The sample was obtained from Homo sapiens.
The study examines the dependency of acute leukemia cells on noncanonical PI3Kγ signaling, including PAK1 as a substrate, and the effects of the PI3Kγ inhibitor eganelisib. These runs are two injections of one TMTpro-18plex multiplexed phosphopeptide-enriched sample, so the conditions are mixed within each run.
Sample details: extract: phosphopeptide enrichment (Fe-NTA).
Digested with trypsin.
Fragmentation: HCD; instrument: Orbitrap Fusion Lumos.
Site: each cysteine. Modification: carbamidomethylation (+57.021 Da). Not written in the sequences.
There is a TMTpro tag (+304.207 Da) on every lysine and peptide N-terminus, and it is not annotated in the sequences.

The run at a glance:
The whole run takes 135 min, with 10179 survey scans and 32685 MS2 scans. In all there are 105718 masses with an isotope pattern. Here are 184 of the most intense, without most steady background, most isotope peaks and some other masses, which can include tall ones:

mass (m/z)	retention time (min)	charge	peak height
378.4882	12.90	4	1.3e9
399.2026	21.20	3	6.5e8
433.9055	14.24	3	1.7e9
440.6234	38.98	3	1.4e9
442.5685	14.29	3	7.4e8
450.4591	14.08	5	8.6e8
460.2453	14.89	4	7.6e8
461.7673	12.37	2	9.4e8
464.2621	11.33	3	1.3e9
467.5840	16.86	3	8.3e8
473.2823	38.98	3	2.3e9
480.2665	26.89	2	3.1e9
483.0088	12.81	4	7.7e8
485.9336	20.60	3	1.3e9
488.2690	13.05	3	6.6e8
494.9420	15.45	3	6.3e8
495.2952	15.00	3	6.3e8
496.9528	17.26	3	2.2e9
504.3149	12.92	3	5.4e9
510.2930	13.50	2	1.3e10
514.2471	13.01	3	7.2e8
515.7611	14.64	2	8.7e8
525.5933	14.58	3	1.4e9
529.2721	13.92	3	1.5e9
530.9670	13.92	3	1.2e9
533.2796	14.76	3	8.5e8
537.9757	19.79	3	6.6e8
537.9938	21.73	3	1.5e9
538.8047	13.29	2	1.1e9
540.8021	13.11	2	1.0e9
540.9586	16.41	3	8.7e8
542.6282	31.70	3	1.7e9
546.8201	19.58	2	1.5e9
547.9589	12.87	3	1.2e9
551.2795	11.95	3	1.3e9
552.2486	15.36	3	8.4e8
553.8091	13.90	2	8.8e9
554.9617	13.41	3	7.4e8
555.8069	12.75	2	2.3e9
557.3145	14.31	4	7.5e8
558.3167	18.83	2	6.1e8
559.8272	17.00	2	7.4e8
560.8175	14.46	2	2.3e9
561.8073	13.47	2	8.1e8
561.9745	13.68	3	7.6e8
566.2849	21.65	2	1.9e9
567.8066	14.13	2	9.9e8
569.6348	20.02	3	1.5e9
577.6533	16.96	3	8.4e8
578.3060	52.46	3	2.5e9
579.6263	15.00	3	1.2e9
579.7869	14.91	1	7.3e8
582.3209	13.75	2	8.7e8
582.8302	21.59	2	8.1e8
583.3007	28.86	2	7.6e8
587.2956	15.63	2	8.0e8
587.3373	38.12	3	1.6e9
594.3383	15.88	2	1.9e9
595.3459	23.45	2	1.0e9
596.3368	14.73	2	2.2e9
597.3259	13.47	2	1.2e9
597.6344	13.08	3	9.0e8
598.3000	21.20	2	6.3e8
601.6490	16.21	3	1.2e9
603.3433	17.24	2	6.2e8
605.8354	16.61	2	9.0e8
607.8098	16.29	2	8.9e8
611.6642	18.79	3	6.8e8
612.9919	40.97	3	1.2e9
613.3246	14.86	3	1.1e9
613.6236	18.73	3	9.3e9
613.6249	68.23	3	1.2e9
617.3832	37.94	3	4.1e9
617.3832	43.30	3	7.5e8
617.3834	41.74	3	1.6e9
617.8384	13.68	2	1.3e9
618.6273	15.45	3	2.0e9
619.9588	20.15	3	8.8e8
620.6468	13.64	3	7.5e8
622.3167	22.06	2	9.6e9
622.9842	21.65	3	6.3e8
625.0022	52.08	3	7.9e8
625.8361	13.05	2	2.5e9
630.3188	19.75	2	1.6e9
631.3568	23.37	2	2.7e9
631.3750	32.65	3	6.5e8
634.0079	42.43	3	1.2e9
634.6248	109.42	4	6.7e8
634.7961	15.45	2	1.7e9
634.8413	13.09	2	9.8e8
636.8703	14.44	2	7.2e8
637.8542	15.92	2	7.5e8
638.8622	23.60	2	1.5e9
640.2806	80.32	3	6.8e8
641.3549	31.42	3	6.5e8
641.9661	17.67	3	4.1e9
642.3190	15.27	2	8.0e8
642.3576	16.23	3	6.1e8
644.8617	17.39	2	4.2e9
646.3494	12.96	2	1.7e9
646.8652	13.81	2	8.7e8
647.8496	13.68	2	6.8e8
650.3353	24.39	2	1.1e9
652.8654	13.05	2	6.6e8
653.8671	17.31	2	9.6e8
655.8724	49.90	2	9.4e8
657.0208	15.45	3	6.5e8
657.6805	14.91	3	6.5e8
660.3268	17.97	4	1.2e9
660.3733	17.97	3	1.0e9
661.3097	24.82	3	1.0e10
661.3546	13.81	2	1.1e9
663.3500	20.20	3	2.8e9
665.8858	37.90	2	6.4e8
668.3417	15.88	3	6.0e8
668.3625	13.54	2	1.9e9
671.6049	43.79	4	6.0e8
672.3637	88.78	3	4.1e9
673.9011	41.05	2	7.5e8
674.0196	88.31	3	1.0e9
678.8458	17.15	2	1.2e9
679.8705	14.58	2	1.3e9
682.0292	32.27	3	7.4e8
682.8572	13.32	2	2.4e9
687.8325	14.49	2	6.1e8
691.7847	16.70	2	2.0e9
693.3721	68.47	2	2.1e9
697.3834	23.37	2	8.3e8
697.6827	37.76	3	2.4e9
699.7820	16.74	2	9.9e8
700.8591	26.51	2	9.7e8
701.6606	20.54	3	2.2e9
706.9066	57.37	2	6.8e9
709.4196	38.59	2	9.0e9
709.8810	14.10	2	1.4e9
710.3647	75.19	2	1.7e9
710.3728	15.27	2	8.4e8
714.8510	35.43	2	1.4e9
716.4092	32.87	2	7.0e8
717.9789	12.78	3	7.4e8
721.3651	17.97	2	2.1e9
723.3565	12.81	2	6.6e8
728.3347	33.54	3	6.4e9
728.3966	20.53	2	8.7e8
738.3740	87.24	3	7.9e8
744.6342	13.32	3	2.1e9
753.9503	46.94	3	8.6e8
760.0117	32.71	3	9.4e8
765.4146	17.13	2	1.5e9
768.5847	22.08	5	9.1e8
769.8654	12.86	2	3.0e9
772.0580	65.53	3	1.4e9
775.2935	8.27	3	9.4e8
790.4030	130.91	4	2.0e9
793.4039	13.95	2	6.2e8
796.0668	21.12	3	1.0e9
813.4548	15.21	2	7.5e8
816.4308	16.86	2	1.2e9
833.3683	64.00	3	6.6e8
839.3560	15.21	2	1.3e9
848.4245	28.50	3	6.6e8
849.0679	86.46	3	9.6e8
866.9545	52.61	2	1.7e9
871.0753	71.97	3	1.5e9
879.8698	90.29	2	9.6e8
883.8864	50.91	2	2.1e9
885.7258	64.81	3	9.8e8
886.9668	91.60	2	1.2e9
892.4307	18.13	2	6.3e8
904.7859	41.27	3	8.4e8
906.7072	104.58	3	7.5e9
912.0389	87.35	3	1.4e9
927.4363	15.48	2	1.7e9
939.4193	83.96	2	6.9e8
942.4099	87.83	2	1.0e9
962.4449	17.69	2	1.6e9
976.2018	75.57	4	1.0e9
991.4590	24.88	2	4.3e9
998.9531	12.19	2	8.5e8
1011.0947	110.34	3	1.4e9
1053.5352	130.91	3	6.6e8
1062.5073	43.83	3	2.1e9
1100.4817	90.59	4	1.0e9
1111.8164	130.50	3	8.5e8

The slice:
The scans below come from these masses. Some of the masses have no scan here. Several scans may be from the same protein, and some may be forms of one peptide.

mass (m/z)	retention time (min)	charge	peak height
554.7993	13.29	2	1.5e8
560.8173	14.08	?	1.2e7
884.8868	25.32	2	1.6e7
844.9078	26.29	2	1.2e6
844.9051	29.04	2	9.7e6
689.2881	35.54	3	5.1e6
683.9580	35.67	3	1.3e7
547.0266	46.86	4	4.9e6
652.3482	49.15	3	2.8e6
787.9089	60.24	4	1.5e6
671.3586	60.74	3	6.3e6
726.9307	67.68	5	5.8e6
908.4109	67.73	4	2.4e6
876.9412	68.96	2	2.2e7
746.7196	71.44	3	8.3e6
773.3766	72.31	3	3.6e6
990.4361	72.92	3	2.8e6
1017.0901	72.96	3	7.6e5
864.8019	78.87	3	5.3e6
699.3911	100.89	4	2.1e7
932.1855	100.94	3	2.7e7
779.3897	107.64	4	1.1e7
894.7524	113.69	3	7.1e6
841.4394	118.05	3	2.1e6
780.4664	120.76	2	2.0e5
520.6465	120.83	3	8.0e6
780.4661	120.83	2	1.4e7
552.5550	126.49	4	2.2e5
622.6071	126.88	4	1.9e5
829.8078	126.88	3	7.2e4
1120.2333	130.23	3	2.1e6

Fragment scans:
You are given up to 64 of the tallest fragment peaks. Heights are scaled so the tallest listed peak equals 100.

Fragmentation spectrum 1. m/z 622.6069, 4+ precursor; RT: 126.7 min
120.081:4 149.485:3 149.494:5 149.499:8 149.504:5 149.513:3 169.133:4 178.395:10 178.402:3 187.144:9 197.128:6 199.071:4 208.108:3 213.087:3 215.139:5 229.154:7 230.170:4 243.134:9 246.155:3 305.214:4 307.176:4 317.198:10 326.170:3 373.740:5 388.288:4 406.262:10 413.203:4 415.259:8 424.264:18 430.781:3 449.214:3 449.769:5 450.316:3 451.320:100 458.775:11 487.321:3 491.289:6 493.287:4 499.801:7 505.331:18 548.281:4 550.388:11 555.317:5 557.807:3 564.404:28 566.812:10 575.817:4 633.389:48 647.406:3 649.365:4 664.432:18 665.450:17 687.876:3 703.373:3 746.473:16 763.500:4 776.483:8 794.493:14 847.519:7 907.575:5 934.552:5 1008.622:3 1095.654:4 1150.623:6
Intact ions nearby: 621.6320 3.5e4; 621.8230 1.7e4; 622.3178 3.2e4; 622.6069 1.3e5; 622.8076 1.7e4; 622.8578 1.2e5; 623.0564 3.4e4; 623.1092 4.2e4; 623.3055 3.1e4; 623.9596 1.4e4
Fragment annotation:
LT-CO internal: 187.144
LT-H2O internal: 197.128
LT internal: 215.139
EL internal: 243.134
whole tag: 305.214
b1: 406.262
y1: 451.320
b2-H2O: 487.321
b2: 505.331
y2: 564.404
b3: 633.389
y3: 665.450
b4: 746.473
y4-H2O: 776.483
y4: 794.493
b5: 847.519
y5: 907.575
b6: 934.552
y6: 1008.622
y7: 1095.654
b8: 1150.623
Interpretation: TVQLTSSELESTLETLK - 99%
Source protein: Leucine-rich PPR motif-containing protein, mitochondrial (LRPPRC, P42704)

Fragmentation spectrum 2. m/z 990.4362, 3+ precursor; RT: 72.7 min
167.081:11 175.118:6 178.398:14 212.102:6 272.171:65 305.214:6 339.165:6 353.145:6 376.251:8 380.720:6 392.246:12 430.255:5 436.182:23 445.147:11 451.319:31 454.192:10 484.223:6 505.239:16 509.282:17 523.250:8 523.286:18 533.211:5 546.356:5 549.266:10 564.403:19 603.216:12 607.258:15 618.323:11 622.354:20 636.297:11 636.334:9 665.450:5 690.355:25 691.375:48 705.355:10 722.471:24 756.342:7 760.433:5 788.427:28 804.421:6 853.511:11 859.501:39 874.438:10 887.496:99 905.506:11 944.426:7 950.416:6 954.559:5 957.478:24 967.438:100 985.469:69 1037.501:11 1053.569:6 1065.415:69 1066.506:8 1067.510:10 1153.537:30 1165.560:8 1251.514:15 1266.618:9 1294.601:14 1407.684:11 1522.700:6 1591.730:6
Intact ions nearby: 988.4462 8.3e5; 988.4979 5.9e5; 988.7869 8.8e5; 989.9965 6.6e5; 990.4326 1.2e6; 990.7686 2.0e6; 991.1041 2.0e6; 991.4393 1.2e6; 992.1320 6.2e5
Fragment annotation:
y1: 175.118
PN internal: 212.102
y2: 272.171
whole tag: 305.214
b1: 392.246
y9-H3PO4++: 484.223
y5-H3PO4: 509.282
b2: 523.286
y9++: 533.211
y5: 607.258
b3: 622.354
b4-H3PO4: 691.375
y7-H3PO4: 756.342
b5-H3PO4: 788.427
b6-H3PO4: 887.496
a6: 957.478
y9-H3PO4: 967.438
b6: 985.469
y9: 1065.415
y10-H3PO4: 1066.506
y10-H3PO4 M+1: 1067.510
y11-H3PO4: 1153.537
y11: 1251.514
y12-H3PO4: 1266.618
Interpretation: SMVS(+79.97)PVPS(+79.97)PTGTISVPNSCPAS(+79.97)PR - 95%
Source protein: Forkhead box protein K1 (FOXK1, P85037)

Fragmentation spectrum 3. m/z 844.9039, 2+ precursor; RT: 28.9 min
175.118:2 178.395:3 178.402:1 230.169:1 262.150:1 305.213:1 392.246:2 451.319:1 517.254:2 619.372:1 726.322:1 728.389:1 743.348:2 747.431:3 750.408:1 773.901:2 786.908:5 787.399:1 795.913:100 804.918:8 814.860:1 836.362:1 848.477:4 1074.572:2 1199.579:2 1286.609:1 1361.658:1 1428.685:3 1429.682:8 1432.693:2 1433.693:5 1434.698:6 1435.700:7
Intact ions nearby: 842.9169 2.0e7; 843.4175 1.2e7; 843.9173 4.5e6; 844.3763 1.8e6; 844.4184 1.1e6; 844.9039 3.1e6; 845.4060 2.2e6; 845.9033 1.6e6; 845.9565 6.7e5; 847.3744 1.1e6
Fragment annotation:
y1: 175.118
whole tag: 305.213
b1: 392.246
y4-H3PO4: 517.254
b4: 619.372
y6-H3PO4: 743.348
b5: 747.431
prec-H3PO4++: 795.913
b6: 848.477
b8: 1074.572
y11-H3PO4: 1199.579
Interpretation: SGGLQTPECLS(+79.97)R - 99%
Source protein: Forkhead box protein K1 (FOXK1, P85037)

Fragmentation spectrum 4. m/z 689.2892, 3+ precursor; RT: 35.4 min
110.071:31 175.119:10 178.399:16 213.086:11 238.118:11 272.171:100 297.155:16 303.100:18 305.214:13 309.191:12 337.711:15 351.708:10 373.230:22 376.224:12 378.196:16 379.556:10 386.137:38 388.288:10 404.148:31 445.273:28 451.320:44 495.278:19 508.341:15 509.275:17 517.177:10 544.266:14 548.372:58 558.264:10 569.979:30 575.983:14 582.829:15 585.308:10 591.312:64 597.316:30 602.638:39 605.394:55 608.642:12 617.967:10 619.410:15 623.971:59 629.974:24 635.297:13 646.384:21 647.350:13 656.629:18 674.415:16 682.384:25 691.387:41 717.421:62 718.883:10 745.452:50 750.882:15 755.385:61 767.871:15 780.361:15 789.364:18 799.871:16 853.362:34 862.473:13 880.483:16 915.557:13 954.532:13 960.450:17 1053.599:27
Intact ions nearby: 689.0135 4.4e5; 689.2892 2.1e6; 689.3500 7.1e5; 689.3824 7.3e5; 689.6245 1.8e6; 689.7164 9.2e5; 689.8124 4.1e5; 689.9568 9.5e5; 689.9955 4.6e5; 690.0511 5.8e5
Fragment annotation:
imm H: 110.071
y1: 175.119
y2: 272.171
whole tag: 305.214
y7-H3PO4++: 378.196
b2-H3PO4: 445.273
b8-H3PO4++: 558.264
b10-H3PO4++: 635.297
prec-H3PO4+++: 656.629
y7-H3PO4: 755.385
b5-H3PO4: 780.361
y7-CH4SO: 789.364
y7: 853.362
Interpretation: S(+79.97)APAS(+79.97)PTHPGLM(+15.99)S(+79.97)PR - 80%
Source protein: Forkhead box protein K1 (FOXK1, P85037), if the peptide is right

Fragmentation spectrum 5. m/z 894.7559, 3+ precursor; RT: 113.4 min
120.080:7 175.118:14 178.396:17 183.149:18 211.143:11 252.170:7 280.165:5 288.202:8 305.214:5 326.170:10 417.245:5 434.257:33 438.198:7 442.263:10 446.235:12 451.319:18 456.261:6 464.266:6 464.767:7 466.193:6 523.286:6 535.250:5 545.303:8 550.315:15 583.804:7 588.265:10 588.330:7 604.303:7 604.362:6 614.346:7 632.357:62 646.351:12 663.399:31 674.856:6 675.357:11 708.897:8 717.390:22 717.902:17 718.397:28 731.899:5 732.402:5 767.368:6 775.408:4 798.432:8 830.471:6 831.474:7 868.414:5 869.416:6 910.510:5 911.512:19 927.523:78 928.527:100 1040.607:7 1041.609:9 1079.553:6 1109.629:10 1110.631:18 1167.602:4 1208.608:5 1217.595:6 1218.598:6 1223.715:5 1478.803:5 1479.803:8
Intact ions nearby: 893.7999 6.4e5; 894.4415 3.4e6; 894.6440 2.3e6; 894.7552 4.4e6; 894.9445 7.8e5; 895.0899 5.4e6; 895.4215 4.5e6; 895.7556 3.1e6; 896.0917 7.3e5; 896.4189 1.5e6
Fragment annotation:
y1: 175.118
y2: 288.202
whole tag: 305.214
y3: 417.245
b1: 434.257
y8++: 464.266
y4: 545.303
y10++: 604.303
a3: 604.362
b3-H2O: 614.346
b3: 632.357
y5: 646.351
y6: 717.390
b5-H3PO4: 798.432
y7: 830.471
b6-H3PO4: 911.512
y8: 927.523
y9: 1040.607
y9 M+1: 1041.609
y10-H3PO4: 1109.629
Interpretation: EPTPS(+79.97)IAS(+79.97)DIS(+79.97)LPIATQELR - 95%
Source protein: Extended synaptotagmin-2 (ESYT2, A0FGR8)

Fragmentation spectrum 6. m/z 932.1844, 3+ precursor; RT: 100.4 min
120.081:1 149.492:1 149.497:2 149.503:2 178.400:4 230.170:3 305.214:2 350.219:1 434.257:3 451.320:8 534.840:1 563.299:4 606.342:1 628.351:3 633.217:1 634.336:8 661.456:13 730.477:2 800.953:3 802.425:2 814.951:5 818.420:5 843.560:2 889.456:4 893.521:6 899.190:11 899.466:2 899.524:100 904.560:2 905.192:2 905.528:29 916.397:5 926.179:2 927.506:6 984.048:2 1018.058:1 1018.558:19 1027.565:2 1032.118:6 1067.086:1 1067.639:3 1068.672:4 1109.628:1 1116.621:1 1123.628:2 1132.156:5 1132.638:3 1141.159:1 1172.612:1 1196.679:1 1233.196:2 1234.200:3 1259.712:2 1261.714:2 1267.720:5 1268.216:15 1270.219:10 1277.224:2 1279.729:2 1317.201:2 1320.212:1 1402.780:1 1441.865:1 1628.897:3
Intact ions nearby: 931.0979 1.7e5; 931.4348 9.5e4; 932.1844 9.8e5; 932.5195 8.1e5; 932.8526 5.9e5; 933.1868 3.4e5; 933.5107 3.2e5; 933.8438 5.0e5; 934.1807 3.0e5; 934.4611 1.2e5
Fragment annotation:
whole tag: 305.214
b1: 434.257
y1: 451.320
y7-H3PO4++: 534.840
b2: 563.299
a3: 606.342
b9++: 628.351
b3: 634.336
y3: 661.456
y4-H3PO4: 730.477
b5: 802.425
b12++: 814.951
y5-H3PO4: 843.560
b6: 889.456
prec-H3PO4+++: 899.524
y13-H3PO4++: 904.560
prec-H2O+++: 926.179
b14++: 927.506
b15++: 984.048
b16-H3PO4++: 1018.558
y16-H3PO4++: 1032.118
b17-H3PO4++: 1067.086
y17-H3PO4++: 1067.639
y7-H3PO4: 1068.672
y17++: 1116.621
b18-H3PO4++: 1123.628
y18-H3PO4++: 1132.156
b18++: 1172.612
y10-H3PO4: 1441.865
b12: 1628.897
Interpretation: EEAPASPLRPLYPQIS(+79.97)PLK - 99%
Source protein: Forkhead box protein K1 (FOXK1, P85037)

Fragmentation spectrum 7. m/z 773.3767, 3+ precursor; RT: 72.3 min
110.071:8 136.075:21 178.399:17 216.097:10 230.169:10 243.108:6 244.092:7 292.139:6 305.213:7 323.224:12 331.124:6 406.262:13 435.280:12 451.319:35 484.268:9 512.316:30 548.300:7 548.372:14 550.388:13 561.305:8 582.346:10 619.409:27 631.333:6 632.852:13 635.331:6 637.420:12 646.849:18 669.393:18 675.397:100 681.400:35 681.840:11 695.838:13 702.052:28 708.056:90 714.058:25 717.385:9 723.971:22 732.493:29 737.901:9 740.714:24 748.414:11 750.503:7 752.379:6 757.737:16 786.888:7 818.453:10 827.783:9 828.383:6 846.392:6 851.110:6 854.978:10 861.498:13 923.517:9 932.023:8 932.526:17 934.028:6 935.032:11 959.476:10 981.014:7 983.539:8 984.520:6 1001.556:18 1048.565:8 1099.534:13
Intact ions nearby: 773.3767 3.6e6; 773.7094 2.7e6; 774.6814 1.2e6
Fragment annotation:
imm H: 110.071
PGH internal: 292.139
whole tag: 305.213
y5-H3PO4++: 435.280
y1: 451.319
y5++: 484.268
y7-H3PO4++: 512.316
b3-H3PO4: 548.300
y2: 550.388
y7++: 561.305
y3-H3PO4: 619.409
y9-H3PO4++: 631.333
b4-H3PO4: 635.331
b11-H3PO4++: 695.838
y3: 717.385
y4-H3PO4: 732.493
prec-H3PO4+++: 740.714
b5-H3PO4: 748.414
b12-H3PO4++: 752.379
b5-H2O: 828.383
b5: 846.392
b6-H3PO4: 861.498
b6: 959.476
b8-H3PO4: 1099.534
Interpretation: SSS(+79.97)SLLAS(+79.97)PGHIS(+79.97)VK - 35%; or S(+79.97)SSSLLAS(+79.97)PGHIS(+79.97)VK - 35%; or SS(+79.97)SSLLAS(+79.97)PGHIS(+79.97)VK - 20%
The doubt is over which residue is modified.
Source protein: Extended synaptotagmin-2 (ESYT2, A0FGR8)

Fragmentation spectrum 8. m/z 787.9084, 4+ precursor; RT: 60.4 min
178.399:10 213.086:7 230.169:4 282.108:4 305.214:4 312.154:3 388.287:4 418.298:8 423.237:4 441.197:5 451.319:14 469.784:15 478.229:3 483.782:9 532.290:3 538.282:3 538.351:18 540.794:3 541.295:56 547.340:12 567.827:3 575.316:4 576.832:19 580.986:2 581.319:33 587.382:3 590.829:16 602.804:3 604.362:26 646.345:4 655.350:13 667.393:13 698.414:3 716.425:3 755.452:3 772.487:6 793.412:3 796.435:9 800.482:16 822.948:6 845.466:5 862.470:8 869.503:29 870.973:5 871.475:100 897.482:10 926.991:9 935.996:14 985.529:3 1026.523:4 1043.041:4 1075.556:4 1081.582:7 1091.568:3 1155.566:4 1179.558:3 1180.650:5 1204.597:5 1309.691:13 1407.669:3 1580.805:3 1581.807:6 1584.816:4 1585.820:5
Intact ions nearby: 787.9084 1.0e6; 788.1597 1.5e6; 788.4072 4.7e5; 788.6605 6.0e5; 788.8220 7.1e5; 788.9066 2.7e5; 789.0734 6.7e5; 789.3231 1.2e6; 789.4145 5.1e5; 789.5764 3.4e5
Fragment annotation:
PD internal: 213.086
whole tag: 305.214
PDV internal: 312.154
b1: 418.298
PDVE internal: 441.197
y1: 451.319
y2: 538.351
b2: 547.340
y10+++: 581.319
PGK internal: 587.382
b3: 604.362
y3: 667.393
EPGK internal: 716.425
a5: 772.487
y4: 796.435
b5: 800.482
y9++: 822.948
PGKEE internal: 845.466
y10-H2O++: 862.470
b6-H3PO4: 869.503
y10++: 871.475
y5: 897.482
y11-H2O++: 926.991
y11++: 935.996
y12++: 985.529
y6: 1026.523
y13++: 1043.041
b8-H3PO4: 1081.582
y14++: 1091.568
y7: 1155.566
b8: 1179.558
b9-H3PO4: 1180.650
b10-H3PO4: 1309.691
b10: 1407.669
Interpretation: LEGPVS(+79.97)PDVEPGKEETEESK - 99%
Source protein: Histone-lysine N-methyltransferase 2D (KMT2D, O14686)

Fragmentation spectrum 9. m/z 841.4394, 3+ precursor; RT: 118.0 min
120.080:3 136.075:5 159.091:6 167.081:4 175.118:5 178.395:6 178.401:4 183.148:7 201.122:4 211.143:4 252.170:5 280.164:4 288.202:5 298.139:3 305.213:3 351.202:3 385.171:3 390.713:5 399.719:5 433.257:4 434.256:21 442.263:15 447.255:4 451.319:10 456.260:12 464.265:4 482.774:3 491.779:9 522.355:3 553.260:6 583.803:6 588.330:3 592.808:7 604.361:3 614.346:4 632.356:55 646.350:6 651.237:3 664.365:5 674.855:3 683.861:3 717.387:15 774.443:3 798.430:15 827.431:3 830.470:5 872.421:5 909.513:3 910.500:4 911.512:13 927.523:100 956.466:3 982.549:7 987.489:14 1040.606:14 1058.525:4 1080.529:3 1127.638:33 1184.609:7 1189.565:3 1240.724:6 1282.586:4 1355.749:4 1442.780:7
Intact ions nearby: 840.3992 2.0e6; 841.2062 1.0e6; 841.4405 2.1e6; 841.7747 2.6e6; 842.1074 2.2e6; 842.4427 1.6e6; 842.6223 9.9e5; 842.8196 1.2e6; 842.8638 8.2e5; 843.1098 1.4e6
Relative to scan 5, the neutral mass is about 159.95 Da lighter. The peaks in common include scan 5's y1, y2, y5, y6, y7, y8, y8++ and y9.
Fragment annotation:
y1: 175.118
LP-CO internal: 183.148
IS internal: 201.122
LP internal: 211.143
y2: 288.202
whole tag: 305.213
b1: 434.256
y8++: 464.265
a3: 604.361
b3-H2O: 614.346
b3: 632.356
y5: 646.350
PS(+79.97)IASD internal: 651.237
y6: 717.387
b5-H3PO4: 798.430
y7: 830.470
y8-H2O: 909.513
y8-NH3: 910.500
b6-H3PO4: 911.512
y8: 927.523
b7-H3PO4: 982.549
y18-H2O++: 987.489
y9: 1040.606
b7: 1080.529
y10: 1127.638
b9-H3PO4: 1184.609
y11: 1240.724
b9: 1282.586
y12: 1355.749
y13: 1442.780
Interpretation: EPTPS(+79.97)IASDISLPIATQELR - 95%
Source protein: Extended synaptotagmin-2 (ESYT2, A0FGR8)

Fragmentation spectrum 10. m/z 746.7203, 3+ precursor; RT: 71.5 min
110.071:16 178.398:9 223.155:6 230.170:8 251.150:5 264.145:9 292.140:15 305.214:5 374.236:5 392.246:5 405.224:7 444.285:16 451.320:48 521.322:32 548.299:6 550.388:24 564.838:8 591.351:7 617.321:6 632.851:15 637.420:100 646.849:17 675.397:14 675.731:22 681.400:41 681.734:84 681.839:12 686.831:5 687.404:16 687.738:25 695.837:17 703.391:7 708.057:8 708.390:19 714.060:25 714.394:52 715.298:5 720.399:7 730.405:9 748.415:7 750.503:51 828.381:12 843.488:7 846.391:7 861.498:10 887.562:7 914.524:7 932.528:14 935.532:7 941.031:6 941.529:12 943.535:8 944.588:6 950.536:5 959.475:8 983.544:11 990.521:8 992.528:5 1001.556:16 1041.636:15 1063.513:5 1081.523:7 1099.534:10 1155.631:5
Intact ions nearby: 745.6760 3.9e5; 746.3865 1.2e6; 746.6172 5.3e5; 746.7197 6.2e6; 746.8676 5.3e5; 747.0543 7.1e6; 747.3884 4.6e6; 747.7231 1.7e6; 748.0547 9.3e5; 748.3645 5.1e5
Fragment annotation:
imm H: 110.071
HI-CO internal: 223.155
HI internal: 251.150
PGH internal: 292.140
whole tag: 305.214
b1: 392.246
PGHI internal: 405.224
y5++: 444.285
y1: 451.320
y7++: 521.322
b3-H3PO4: 548.299
y2: 550.388
y9-H3PO4++: 591.351
y3: 637.420
b11-H3PO4++: 695.837
prec-H3PO4+++: 714.060
prec-H3PO4+++ M+1: 714.394
b4-H2O: 715.298
b5-H3PO4: 748.415
y4: 750.503
b5-H2O: 828.381
b5: 846.391
b6-H3PO4: 861.498
y5: 887.562
b7-H3PO4: 932.528
y6: 944.588
b6: 959.475
y7: 1041.636
b8-H3PO4: 1099.534
Interpretation: SSS(+79.97)SLLAS(+79.97)PGHISVK - 50%; or SS(+79.97)SSLLAS(+79.97)PGHISVK - 40%; or S(+79.97)SSSLLAS(+79.97)PGHISVK - 5%
The doubt is over which residue is modified.
Source protein: Extended synaptotagmin-2 (ESYT2, A0FGR8)

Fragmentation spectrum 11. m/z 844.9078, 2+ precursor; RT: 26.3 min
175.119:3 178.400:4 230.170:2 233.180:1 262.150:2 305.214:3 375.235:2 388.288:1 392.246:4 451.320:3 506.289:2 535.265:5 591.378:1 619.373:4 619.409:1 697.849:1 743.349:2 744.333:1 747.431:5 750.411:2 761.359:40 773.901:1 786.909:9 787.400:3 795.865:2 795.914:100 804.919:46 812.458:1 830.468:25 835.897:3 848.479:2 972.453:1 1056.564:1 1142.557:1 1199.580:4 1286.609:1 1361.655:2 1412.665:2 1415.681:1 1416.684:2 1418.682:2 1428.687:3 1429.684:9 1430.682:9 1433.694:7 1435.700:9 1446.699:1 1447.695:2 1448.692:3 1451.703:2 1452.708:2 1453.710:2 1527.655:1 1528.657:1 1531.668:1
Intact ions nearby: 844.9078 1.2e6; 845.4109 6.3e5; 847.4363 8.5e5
The same precursor as scan 3, but 3 min earlier. A modification may sit on another residue here, which would move the fragments between the two sites. Shared peaks include that scan's b1, b4, b5 and y1.
Fragment annotation:
y1: 175.119
y2: 262.150
whole tag: 305.214
y3: 375.235
b1: 392.246
b3: 506.289
y4: 535.265
a4: 591.378
b4: 619.373
y6-H2O: 743.349
y6-NH3: 744.333
b5: 747.431
y6: 761.359
prec-H3PO4++: 795.914
b6-H3PO4: 830.468
prec-H2O++: 835.897
y8-H3PO4: 972.453
b8-H3PO4: 1056.564
y10-H3PO4: 1142.557
y11-H3PO4: 1199.580
Interpretation: SGGLQT(+79.97)PECLSR - 99%
Source protein: Forkhead box protein K1 (FOXK1, P85037)

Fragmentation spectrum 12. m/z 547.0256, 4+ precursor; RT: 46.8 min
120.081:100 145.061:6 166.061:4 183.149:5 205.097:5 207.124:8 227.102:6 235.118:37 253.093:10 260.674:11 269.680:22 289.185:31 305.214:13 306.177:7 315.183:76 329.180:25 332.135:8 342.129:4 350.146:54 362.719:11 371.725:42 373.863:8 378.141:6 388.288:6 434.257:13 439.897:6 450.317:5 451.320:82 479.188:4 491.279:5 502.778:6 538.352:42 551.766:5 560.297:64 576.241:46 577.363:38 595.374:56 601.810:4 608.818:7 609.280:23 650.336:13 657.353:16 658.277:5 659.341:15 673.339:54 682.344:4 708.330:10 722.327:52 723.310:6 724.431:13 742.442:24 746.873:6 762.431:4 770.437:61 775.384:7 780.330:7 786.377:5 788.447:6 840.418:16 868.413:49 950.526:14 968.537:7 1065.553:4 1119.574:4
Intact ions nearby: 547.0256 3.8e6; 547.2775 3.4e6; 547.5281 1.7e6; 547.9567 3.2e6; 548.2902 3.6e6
Fragment annotation:
imm F: 120.081
GS internal: 145.061
FG internal: 205.097
PH-CO internal: 207.124
PE internal: 227.102
PH internal: 235.118
HD internal: 253.093
y2-H2O++: 260.674
y2++: 269.680
y3-H2O++: 289.185
whole tag: 305.214
DPE internal: 342.129
PHD internal: 350.146
y4-H2O++: 362.719
y4++: 371.725
S(+79.97)PI internal: 378.141
b1: 434.257
y9+++: 439.897
y1: 451.320
HDPE internal: 479.188
b2: 491.279
b7-H3PO4++: 502.778
y2: 538.352
b7++: 551.766
b3-H3PO4: 560.297
PHDPE internal: 576.241
y3-H2O: 577.363
y3: 595.374
y8-H2O++: 601.810
b9-H3PO4++: 608.818
b8++: 609.280
y9-H2O++: 650.336
b4-H3PO4: 657.353
b3: 658.277
y9++: 659.341
b10-H3PO4++: 673.339
b10++: 722.327
PHDPEF internal: 723.310
y4-H2O: 724.431
y4: 742.442
b11-H3PO4++: 746.873
b5-H3PO4: 770.437
b12-H3PO4++: 775.384
a5: 840.418
b5: 868.413
y6-H2O: 950.526
y6: 968.537
y7-H2O: 1065.553
b8-H3PO4: 1119.574
Interpretation: EGS(+79.97)PIPHDPEFGSK - 99%
Source protein: Forkhead box protein K1 (FOXK1, P85037)

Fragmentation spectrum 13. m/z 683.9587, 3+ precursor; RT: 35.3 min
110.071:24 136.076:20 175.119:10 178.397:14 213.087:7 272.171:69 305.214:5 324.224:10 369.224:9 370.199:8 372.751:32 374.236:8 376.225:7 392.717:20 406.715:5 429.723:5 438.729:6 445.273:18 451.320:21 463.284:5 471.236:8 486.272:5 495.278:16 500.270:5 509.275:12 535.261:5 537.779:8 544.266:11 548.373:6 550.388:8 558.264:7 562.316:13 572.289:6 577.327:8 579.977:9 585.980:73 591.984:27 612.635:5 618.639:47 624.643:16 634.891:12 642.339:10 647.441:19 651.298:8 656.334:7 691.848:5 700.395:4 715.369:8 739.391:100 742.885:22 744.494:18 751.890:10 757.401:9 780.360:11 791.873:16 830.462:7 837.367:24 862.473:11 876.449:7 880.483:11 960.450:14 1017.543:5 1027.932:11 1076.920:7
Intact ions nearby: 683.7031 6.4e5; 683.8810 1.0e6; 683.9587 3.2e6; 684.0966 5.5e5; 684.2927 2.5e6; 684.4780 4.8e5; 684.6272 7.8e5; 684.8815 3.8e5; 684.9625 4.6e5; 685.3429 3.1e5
Fragment annotation:
imm H: 110.071
y1: 175.119
y2: 272.171
whole tag: 305.214
y7-H3PO4++: 370.199
y8-H3PO4++: 438.729
b2-H3PO4: 445.273
y10-H3PO4++: 537.779
b8-H3PO4++: 558.264
y6-H3PO4: 642.339
prec-H3PO4+++: 651.298
b11-H3PO4++: 691.848
y7-H3PO4: 739.391
b5-H3PO4: 780.360
y7: 837.367
y8-H3PO4: 876.449
Interpretation: S(+79.97)APAS(+79.97)PTHPGLMS(+79.97)PR - 45%; or SAPAS(+79.97)PT(+79.97)HPGLMS(+79.97)PR - 35%; or S(+79.97)APASPT(+79.97)HPGLMS(+79.97)PR - 5%
The doubt is over which residue is modified.
Source protein: Forkhead box protein K1 (FOXK1, P85037)

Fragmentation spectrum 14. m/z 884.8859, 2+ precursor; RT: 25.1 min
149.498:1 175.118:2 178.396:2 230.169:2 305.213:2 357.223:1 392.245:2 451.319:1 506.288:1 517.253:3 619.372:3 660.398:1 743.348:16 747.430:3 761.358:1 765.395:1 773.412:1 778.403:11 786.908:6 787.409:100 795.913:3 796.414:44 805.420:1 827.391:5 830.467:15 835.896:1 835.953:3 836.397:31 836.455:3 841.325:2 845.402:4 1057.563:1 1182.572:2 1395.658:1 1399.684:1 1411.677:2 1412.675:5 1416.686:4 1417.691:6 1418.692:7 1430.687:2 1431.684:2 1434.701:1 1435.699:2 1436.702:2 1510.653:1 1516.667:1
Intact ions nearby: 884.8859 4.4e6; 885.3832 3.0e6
Against scan 11, the neutral mass is about 79.96 Da heavier. The peaks in common include that scan's b1, b3, b4, b5 and y1. Moved by the same mass: that scan's y6 to 841.325.
Fragment annotation:
y1: 175.118
whole tag: 305.213
y3-H3PO4: 357.223
b1: 392.245
b3: 506.288
y4-H3PO4: 517.253
b4: 619.372
y6-H3PO4: 743.348
b5: 747.430
b6-H3PO4: 830.467
prec-H3PO4++: 835.896
y6: 841.325
Interpretation: SGGLQT(+79.97)PECLS(+79.97)R - 99%
Source protein: Forkhead box protein K1 (FOXK1, P85037)

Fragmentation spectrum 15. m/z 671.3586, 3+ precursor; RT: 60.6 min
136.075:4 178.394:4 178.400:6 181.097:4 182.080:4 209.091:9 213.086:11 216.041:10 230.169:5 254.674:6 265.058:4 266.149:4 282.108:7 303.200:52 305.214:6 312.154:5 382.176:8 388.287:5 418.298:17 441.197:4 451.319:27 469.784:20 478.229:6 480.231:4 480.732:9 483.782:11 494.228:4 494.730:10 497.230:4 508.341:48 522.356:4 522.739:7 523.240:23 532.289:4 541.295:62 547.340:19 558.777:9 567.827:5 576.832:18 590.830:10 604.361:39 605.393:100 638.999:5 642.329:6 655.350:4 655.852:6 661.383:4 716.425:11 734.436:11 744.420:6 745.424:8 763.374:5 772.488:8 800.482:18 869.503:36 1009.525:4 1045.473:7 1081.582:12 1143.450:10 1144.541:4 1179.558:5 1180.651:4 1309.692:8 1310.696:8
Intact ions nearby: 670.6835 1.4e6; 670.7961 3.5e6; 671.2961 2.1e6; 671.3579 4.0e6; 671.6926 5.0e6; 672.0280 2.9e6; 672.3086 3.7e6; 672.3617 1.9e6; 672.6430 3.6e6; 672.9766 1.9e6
Relative to scan 8, the neutral mass is about 1136.55 Da lighter. The peaks in common include scan 8's b1, b2, b3, b5, b8 and y1. Moved by the same mass, divided by the ion's charge: scan 8's y9++ to 254.674 (y2++ here), y10++ to 303.200 (y3++ here).
Fragment annotation:
PD internal: 213.086
y2++: 254.674
S(+79.97)P internal: 265.058
y3++: 303.200
whole tag: 305.214
PDV internal: 312.154
b1: 418.298
PDVE internal: 441.197
y1: 451.319
y2: 508.341
b2: 547.340
b3: 604.361
y3: 605.393
y4-H2O: 716.425
y4: 734.436
a5: 772.488
b5: 800.482
b6-H3PO4: 869.503
b8-H3PO4: 1081.582
b8: 1179.558
b9-H3PO4: 1180.651
b10-H3PO4: 1309.692
b10-H3PO4 M+1: 1310.696
Interpretation: LEGPVS(+79.97)PDVEPGK - 99%
Source protein: Histone-lysine N-methyltransferase 2D (KMT2D, O14686)

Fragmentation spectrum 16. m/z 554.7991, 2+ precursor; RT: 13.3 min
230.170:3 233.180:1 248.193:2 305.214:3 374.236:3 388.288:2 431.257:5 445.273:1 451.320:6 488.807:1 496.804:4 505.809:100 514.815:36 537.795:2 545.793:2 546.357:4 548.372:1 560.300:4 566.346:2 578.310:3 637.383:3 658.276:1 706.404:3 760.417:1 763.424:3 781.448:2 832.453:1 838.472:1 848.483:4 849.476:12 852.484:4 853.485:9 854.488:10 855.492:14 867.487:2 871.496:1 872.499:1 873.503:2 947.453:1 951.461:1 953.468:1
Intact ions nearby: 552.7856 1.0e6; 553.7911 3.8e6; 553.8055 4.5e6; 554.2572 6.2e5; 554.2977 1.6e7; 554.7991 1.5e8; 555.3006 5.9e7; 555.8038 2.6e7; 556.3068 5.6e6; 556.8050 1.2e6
Fragment annotation: none made
Interpretation: no peptide assigned

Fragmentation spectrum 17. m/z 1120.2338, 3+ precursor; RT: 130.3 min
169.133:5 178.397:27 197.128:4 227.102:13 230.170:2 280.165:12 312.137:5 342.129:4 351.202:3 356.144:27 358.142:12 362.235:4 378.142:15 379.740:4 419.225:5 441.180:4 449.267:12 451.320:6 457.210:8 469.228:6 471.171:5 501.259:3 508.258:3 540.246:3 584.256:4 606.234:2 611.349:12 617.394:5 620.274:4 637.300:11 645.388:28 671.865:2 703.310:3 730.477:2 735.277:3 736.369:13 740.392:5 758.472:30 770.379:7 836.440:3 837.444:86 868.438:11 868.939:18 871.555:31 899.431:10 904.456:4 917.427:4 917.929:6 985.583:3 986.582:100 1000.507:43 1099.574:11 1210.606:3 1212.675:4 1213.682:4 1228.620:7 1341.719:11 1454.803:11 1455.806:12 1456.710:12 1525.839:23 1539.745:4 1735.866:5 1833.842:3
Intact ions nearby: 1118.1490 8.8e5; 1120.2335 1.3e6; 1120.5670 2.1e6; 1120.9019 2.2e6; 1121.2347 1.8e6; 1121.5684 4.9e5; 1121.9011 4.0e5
Fragment annotation:
PV-CO internal: 169.133
PV internal: 197.128
PE internal: 227.102
DPE internal: 342.129
PEE internal: 356.144
PME internal: 358.142
b1: 362.235
PVT(+79.97) internal: 378.142
y4++: 419.225
b2: 449.267
y1: 451.320
PMEV internal: 457.210
PEEL internal: 469.228
DPEE internal: 471.171
PVT(+79.97)PM internal: 606.234
y2: 611.349
a4: 617.394
PMEVY internal: 620.274
b4: 645.388
a5: 730.477
PVT(+79.97)PME internal: 735.277
y3: 740.392
b5: 758.472
y10-H3PO4++: 770.379
y4: 837.444
y12-H3PO4++: 868.438
y12-H3PO4++ M+1: 868.939
b6: 871.555
y12++: 917.427
y12++ M+1: 917.929
b7: 986.582
y5: 1000.507
y6: 1099.574
y7-H2O: 1210.606
b9: 1212.675
b9 M+1: 1213.682
y7: 1228.620
b10: 1341.719
b11: 1454.803
b11 M+1: 1455.806
y9: 1456.710
b12: 1525.839
y10-H3PO4: 1539.745
y12-H3PO4: 1735.866
y12: 1833.842
Interpretation: GSPVLLDPEELAPVT(+79.97)PMEVYPECK - 99%
Source protein: Histone-lysine N-methyltransferase 2D (KMT2D, O14686)

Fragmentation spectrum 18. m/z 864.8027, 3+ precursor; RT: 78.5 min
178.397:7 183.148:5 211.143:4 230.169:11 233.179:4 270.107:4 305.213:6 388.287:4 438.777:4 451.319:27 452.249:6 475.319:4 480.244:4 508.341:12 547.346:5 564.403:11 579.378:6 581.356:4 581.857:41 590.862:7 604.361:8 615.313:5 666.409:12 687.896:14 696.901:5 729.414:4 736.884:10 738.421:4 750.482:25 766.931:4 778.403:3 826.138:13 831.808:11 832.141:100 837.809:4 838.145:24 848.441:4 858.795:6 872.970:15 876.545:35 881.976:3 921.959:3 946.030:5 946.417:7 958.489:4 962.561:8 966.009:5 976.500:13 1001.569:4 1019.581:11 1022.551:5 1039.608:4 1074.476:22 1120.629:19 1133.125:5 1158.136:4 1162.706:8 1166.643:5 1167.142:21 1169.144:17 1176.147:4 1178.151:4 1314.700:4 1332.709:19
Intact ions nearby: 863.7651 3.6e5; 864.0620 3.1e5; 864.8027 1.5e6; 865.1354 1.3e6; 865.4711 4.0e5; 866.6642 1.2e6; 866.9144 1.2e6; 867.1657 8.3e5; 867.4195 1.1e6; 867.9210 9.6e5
Fragment annotation:
GPD internal: 270.107
whole tag: 305.213
y1: 451.319
b2: 475.319
b5++: 547.346
y2: 564.403
b6-H3PO4++: 581.857
b3: 604.361
b8-H3PO4++: 687.896
b8++: 736.884
b9-H3PO4++: 738.421
y3: 750.482
b10-H3PO4++: 766.931
b9-H2O++: 778.403
prec-H3PO4+++: 832.141
prec-H2O+++: 858.795
b12-H3PO4++: 872.970
b12++: 921.959
y12-H3PO4++: 946.030
y5: 962.561
b13-H3PO4++: 966.009
y6-H2O: 1001.569
y6: 1019.581
b14-H3PO4++: 1022.551
y7: 1120.629
b6-H3PO4: 1162.706
y9-H2O: 1314.700
y9: 1332.709
Interpretation: GLEGKS(+79.97)PDTGPDWLK - 99%
Source protein: Histone-lysine N-methyltransferase 2D (KMT2D, O14686)

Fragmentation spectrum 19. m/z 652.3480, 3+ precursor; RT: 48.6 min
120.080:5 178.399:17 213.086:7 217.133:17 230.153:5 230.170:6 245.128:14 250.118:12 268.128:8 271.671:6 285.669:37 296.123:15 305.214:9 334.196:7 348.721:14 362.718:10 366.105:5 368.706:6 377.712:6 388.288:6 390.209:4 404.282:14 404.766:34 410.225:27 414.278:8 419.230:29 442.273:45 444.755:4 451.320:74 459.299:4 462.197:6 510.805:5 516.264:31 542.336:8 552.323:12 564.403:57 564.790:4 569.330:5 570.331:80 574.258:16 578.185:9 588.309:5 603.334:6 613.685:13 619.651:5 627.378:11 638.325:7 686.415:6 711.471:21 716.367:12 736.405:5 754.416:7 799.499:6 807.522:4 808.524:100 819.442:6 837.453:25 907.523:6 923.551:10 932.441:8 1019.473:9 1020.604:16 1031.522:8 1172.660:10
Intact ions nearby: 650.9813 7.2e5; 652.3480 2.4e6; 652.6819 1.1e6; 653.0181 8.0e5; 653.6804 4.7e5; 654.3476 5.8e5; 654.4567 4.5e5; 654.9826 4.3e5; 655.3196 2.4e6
Fragment annotation:
imm F: 120.080
PD internal: 213.086
PF-CO internal: 217.133
PF internal: 245.128
b2++: 285.669
whole tag: 305.214
b3++: 334.196
PST(+79.97) internal: 366.105
b4-H2O++: 368.706
b4++: 377.712
y4++: 404.766
a1: 414.278
b5-H3PO4++: 419.230
b1: 442.273
y1: 451.320
y6++: 510.805
a2: 542.336
b2-H2O: 552.323
y2: 564.403
b2: 570.331
b7++: 574.258
PST(+79.97)PD internal: 578.185
y3: 711.471
b4-H2O: 736.405
b4: 754.416
y4: 808.524
b5-H3PO4: 837.453
y5: 923.551
y6: 1020.604
Interpretation: HQPST(+79.97)PDPFLK - 90%; or HQPS(+79.97)TPDPFLK - 10%
The doubt is over which residue is modified.
Source protein: Histone-lysine N-methyltransferase 2D (KMT2D, O14686)

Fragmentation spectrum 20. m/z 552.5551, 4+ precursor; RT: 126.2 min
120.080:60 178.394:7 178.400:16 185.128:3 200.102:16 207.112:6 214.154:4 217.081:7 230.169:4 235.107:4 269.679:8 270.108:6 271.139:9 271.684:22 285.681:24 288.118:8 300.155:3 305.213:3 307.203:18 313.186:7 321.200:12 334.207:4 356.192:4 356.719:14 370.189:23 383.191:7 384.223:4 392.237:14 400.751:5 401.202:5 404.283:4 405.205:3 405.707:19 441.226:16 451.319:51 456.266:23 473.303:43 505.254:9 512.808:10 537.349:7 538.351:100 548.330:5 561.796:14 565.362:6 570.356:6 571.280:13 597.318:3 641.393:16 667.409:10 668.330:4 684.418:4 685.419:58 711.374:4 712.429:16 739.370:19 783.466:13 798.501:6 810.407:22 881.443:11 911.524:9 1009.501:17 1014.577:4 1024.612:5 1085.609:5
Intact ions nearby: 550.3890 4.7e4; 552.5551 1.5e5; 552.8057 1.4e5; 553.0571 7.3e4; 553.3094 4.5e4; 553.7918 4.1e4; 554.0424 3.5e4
Fragment annotation:
imm F: 120.080
LA internal: 185.128
AQ internal: 200.102
FS-CO internal: 207.112
DT internal: 217.081
FS internal: 235.107
y2++: 269.679
ADT-H2O internal: 270.108
AAQ internal: 271.139
ADT internal: 288.118
LAD internal: 300.155
whole tag: 305.213
AQL internal: 313.186
y3-H2O++: 334.207
AAQL internal: 384.223
LADT internal: 401.202
b1: 404.283
y1: 451.319
b2-H3PO4: 473.303
y2: 538.351
b3-H3PO4: 570.356
b2: 571.280
b4-H3PO4: 641.393
y3-H2O: 667.409
b3: 668.330
y3: 685.419
a4: 711.374
b5-H3PO4: 712.429
b4: 739.370
b6-H3PO4: 783.466
y4: 798.501
b5: 810.407
b6: 881.443
b7-H3PO4: 911.524
b7: 1009.501
y6: 1014.577
b8-H3PO4: 1024.612
y7: 1085.609
Interpretation: VS(+79.97)PAAAQLADTLFSK - 99%
Source protein: Histone-lysine N-methyltransferase 2D (KMT2D, O14686)

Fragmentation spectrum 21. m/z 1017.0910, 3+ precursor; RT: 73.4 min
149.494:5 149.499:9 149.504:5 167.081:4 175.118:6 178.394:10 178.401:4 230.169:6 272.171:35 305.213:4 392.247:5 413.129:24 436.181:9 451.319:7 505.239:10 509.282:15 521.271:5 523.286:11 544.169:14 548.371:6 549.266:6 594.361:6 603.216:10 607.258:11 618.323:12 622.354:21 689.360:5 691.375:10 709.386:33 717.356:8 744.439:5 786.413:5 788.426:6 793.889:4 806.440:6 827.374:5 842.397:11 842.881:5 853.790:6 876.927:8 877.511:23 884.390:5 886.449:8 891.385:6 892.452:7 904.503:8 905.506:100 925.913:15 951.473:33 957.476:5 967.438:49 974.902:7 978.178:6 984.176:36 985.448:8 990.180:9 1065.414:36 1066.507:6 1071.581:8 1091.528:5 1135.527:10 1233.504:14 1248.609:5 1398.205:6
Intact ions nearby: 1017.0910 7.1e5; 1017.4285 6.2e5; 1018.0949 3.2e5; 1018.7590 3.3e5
Relative to scan 2, the neutral mass is about 79.96 Da heavier. The peaks in common include that scan's b1, b2, b3, y1, y2, y5 and y9.
Fragment annotation:
y1: 175.118
y2: 272.171
whole tag: 305.213
b1: 392.247
y5-H3PO4: 509.282
b2: 523.286
a3: 594.361
y5: 607.258
b3: 622.354
b4-H2O: 691.375
b4: 709.386
b5-H2O: 788.426
b5: 806.440
a6: 877.511
b6: 905.506
y9-H3PO4: 967.438
y9: 1065.414
y10-H3PO4: 1066.507
b8-H3PO4: 1071.581
y11-H3PO4: 1233.504
b9-H2O: 1248.609
Interpretation: SMVSPVPS(+79.97)PT(+79.97)GTIS(+79.97)VPNSCPAS(+79.97)PR - 50%; or SMVSPVPS(+79.97)PTGT(+79.97)IS(+79.97)VPNSCPAS(+79.97)PR - 45%
The doubt is over which residue is modified.
Source protein: Forkhead box protein K1 (FOXK1, P85037)

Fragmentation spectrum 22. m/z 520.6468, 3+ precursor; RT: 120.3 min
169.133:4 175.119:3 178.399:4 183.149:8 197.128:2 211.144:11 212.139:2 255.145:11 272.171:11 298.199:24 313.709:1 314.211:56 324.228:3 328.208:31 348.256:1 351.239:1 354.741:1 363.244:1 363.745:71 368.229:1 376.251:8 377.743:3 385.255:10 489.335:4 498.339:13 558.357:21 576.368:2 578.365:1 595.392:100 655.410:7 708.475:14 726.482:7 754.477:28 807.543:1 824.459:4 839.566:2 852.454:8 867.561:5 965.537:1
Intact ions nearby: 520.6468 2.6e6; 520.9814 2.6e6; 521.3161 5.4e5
Fragment annotation:
PV-CO internal: 169.133
y1: 175.119
IP-CO internal: 183.149
PV internal: 197.128
IP internal: 211.144
y2-NH3: 255.145
y2: 272.171
y5++: 298.199
IPL internal: 324.228
a1: 348.256
y6++: 354.741
y3-NH3: 368.229
b1: 376.251
y3: 385.255
b2: 489.335
y4: 498.339
b3-H3PO4: 558.357
y5-NH3: 578.365
y5: 595.392
b4-H3PO4: 655.410
y6: 708.475
b5-H3PO4: 754.477
y7: 807.543
a5: 824.459
b5: 852.454
b6-H3PO4: 867.561
b6: 965.537
Interpretation: ALS(+79.97)PVIPLIPR - 99%
Source protein: Histone-lysine N-methyltransferase 2D (KMT2D, O14686)

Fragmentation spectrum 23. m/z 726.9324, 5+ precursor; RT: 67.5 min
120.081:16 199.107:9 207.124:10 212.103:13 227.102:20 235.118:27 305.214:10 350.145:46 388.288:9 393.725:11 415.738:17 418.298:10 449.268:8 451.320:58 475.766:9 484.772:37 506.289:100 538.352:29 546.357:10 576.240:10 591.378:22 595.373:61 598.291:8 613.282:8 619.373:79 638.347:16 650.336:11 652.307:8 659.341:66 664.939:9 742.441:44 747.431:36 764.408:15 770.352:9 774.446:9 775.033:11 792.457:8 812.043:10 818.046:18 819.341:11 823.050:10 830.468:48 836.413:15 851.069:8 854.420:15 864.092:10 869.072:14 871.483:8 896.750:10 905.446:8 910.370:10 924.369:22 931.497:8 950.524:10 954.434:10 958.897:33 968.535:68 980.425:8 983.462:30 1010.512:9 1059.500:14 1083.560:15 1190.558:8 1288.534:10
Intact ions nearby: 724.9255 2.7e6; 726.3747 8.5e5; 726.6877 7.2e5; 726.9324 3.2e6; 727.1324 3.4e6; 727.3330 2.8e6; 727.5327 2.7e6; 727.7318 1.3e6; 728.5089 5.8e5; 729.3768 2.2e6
Relative to scan 12, this peptide measures about 1445.55 Da heavier. Recurring here: that scan's y1, y2, y3, y4, y6 and y9++.
Fragment annotation:
imm F: 120.081
PE-CO internal: 199.107
PH-CO internal: 207.124
PE internal: 227.102
PH internal: 235.118
whole tag: 305.214
PHD internal: 350.145
b2: 449.268
y1: 451.320
y6-H2O++: 475.766
y6++: 484.772
b3: 506.289
y2: 538.352
PHDPE internal: 576.240
a4: 591.378
y3: 595.373
b4: 619.373
y9-H2O++: 650.336
y9++: 659.341
y4: 742.441
b5: 747.431
y11++: 764.408
b6-H3PO4: 830.468
y5: 871.483
y6-H2O: 950.524
y6: 968.535
y7: 1083.560
Interpretation: SGGLQT(+79.97)PECLS(+79.97)REGS(+79.97)PIPHDPEFGSK - 98%
Source protein: Forkhead box protein K1 (FOXK1, P85037)

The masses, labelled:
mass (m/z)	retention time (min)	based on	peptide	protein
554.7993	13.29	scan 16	unassigned	-
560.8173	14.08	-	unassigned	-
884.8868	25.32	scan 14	SGGLQT(+79.97)PECLS(+79.97)R	FOXK1
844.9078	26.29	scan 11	SGGLQT(+79.97)PECLSR	FOXK1
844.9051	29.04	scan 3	SGGLQTPECLS(+79.97)R	FOXK1
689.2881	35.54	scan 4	S(+79.97)APAS(+79.97)PTHPGLM(+15.99)S(+79.97)PR (uncertain)	FOXK1, if the peptide is right
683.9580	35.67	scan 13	S(+79.97)APAS(+79.97)PTHPGLMS(+79.97)PR (site uncertain)	FOXK1
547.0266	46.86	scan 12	EGS(+79.97)PIPHDPEFGSK	FOXK1
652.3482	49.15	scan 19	HQPST(+79.97)PDPFLK (site uncertain)	KMT2D
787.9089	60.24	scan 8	LEGPVS(+79.97)PDVEPGKEETEESK	KMT2D
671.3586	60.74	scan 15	LEGPVS(+79.97)PDVEPGK	KMT2D
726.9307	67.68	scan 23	SGGLQT(+79.97)PECLS(+79.97)REGS(+79.97)PIPHDPEFGSK	FOXK1
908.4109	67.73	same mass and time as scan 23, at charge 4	SGGLQT(+79.97)PECLS(+79.97)REGS(+79.97)PIPHDPEFGSK	FOXK1
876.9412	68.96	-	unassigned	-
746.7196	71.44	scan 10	SSS(+79.97)SLLAS(+79.97)PGHISVK (site uncertain)	ESYT2
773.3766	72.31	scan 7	SSS(+79.97)SLLAS(+79.97)PGHIS(+79.97)VK (site uncertain)	ESYT2
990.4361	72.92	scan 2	SMVS(+79.97)PVPS(+79.97)PTGTISVPNSCPAS(+79.97)PR	FOXK1
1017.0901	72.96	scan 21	SMVSPVPS(+79.97)PT(+79.97)GTIS(+79.97)VPNSCPAS(+79.97)PR (site uncertain)	FOXK1
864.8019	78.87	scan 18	GLEGKS(+79.97)PDTGPDWLK	KMT2D
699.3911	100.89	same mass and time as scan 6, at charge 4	EEAPASPLRPLYPQIS(+79.97)PLK	FOXK1
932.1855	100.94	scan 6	EEAPASPLRPLYPQIS(+79.97)PLK	FOXK1
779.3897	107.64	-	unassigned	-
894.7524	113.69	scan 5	EPTPS(+79.97)IAS(+79.97)DIS(+79.97)LPIATQELR	ESYT2
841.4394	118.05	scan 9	EPTPS(+79.97)IASDISLPIATQELR	ESYT2
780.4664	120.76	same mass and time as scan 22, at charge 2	ALS(+79.97)PVIPLIPR	KMT2D
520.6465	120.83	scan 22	ALS(+79.97)PVIPLIPR	KMT2D
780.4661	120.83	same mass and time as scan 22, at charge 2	ALS(+79.97)PVIPLIPR	KMT2D
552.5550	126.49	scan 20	VS(+79.97)PAAAQLADTLFSK	KMT2D
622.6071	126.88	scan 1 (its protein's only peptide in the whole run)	TVQLTSSELESTLETLK	LRPPRC (rests on one peptide)
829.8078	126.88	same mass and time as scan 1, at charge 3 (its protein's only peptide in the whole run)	TVQLTSSELESTLETLK	LRPPRC (rests on one peptide)
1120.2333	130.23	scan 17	GSPVLLDPEELAPVT(+79.97)PMEVYPECK	KMT2D

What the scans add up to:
- Scans 2, 3, 6, 11, 12, 13, 14, 21 and 23: 6 peptides of Forkhead box protein K1 (FOXK1, P85037). These scans cover residues 208-226, 236-259 and 416-456 of its 733 residues. Scan 4 may belong here too.
- Scans 5, 7, 9 and 10: 2 peptides of Extended synaptotagmin-2 (ESYT2, A0FGR8). These scans cover residues 736-770 of its 921 residues.
- Scans 8, 15, 17, 18, 19, 20 and 22: 7 peptides of Histone-lysine N-methyltransferase 2D (KMT2D, O14686). These scans cover residues 1150-1173, 1666-1685, 2236-2246, 4358-4372, 4736-4746 and 4844-4858 of its 5537 residues.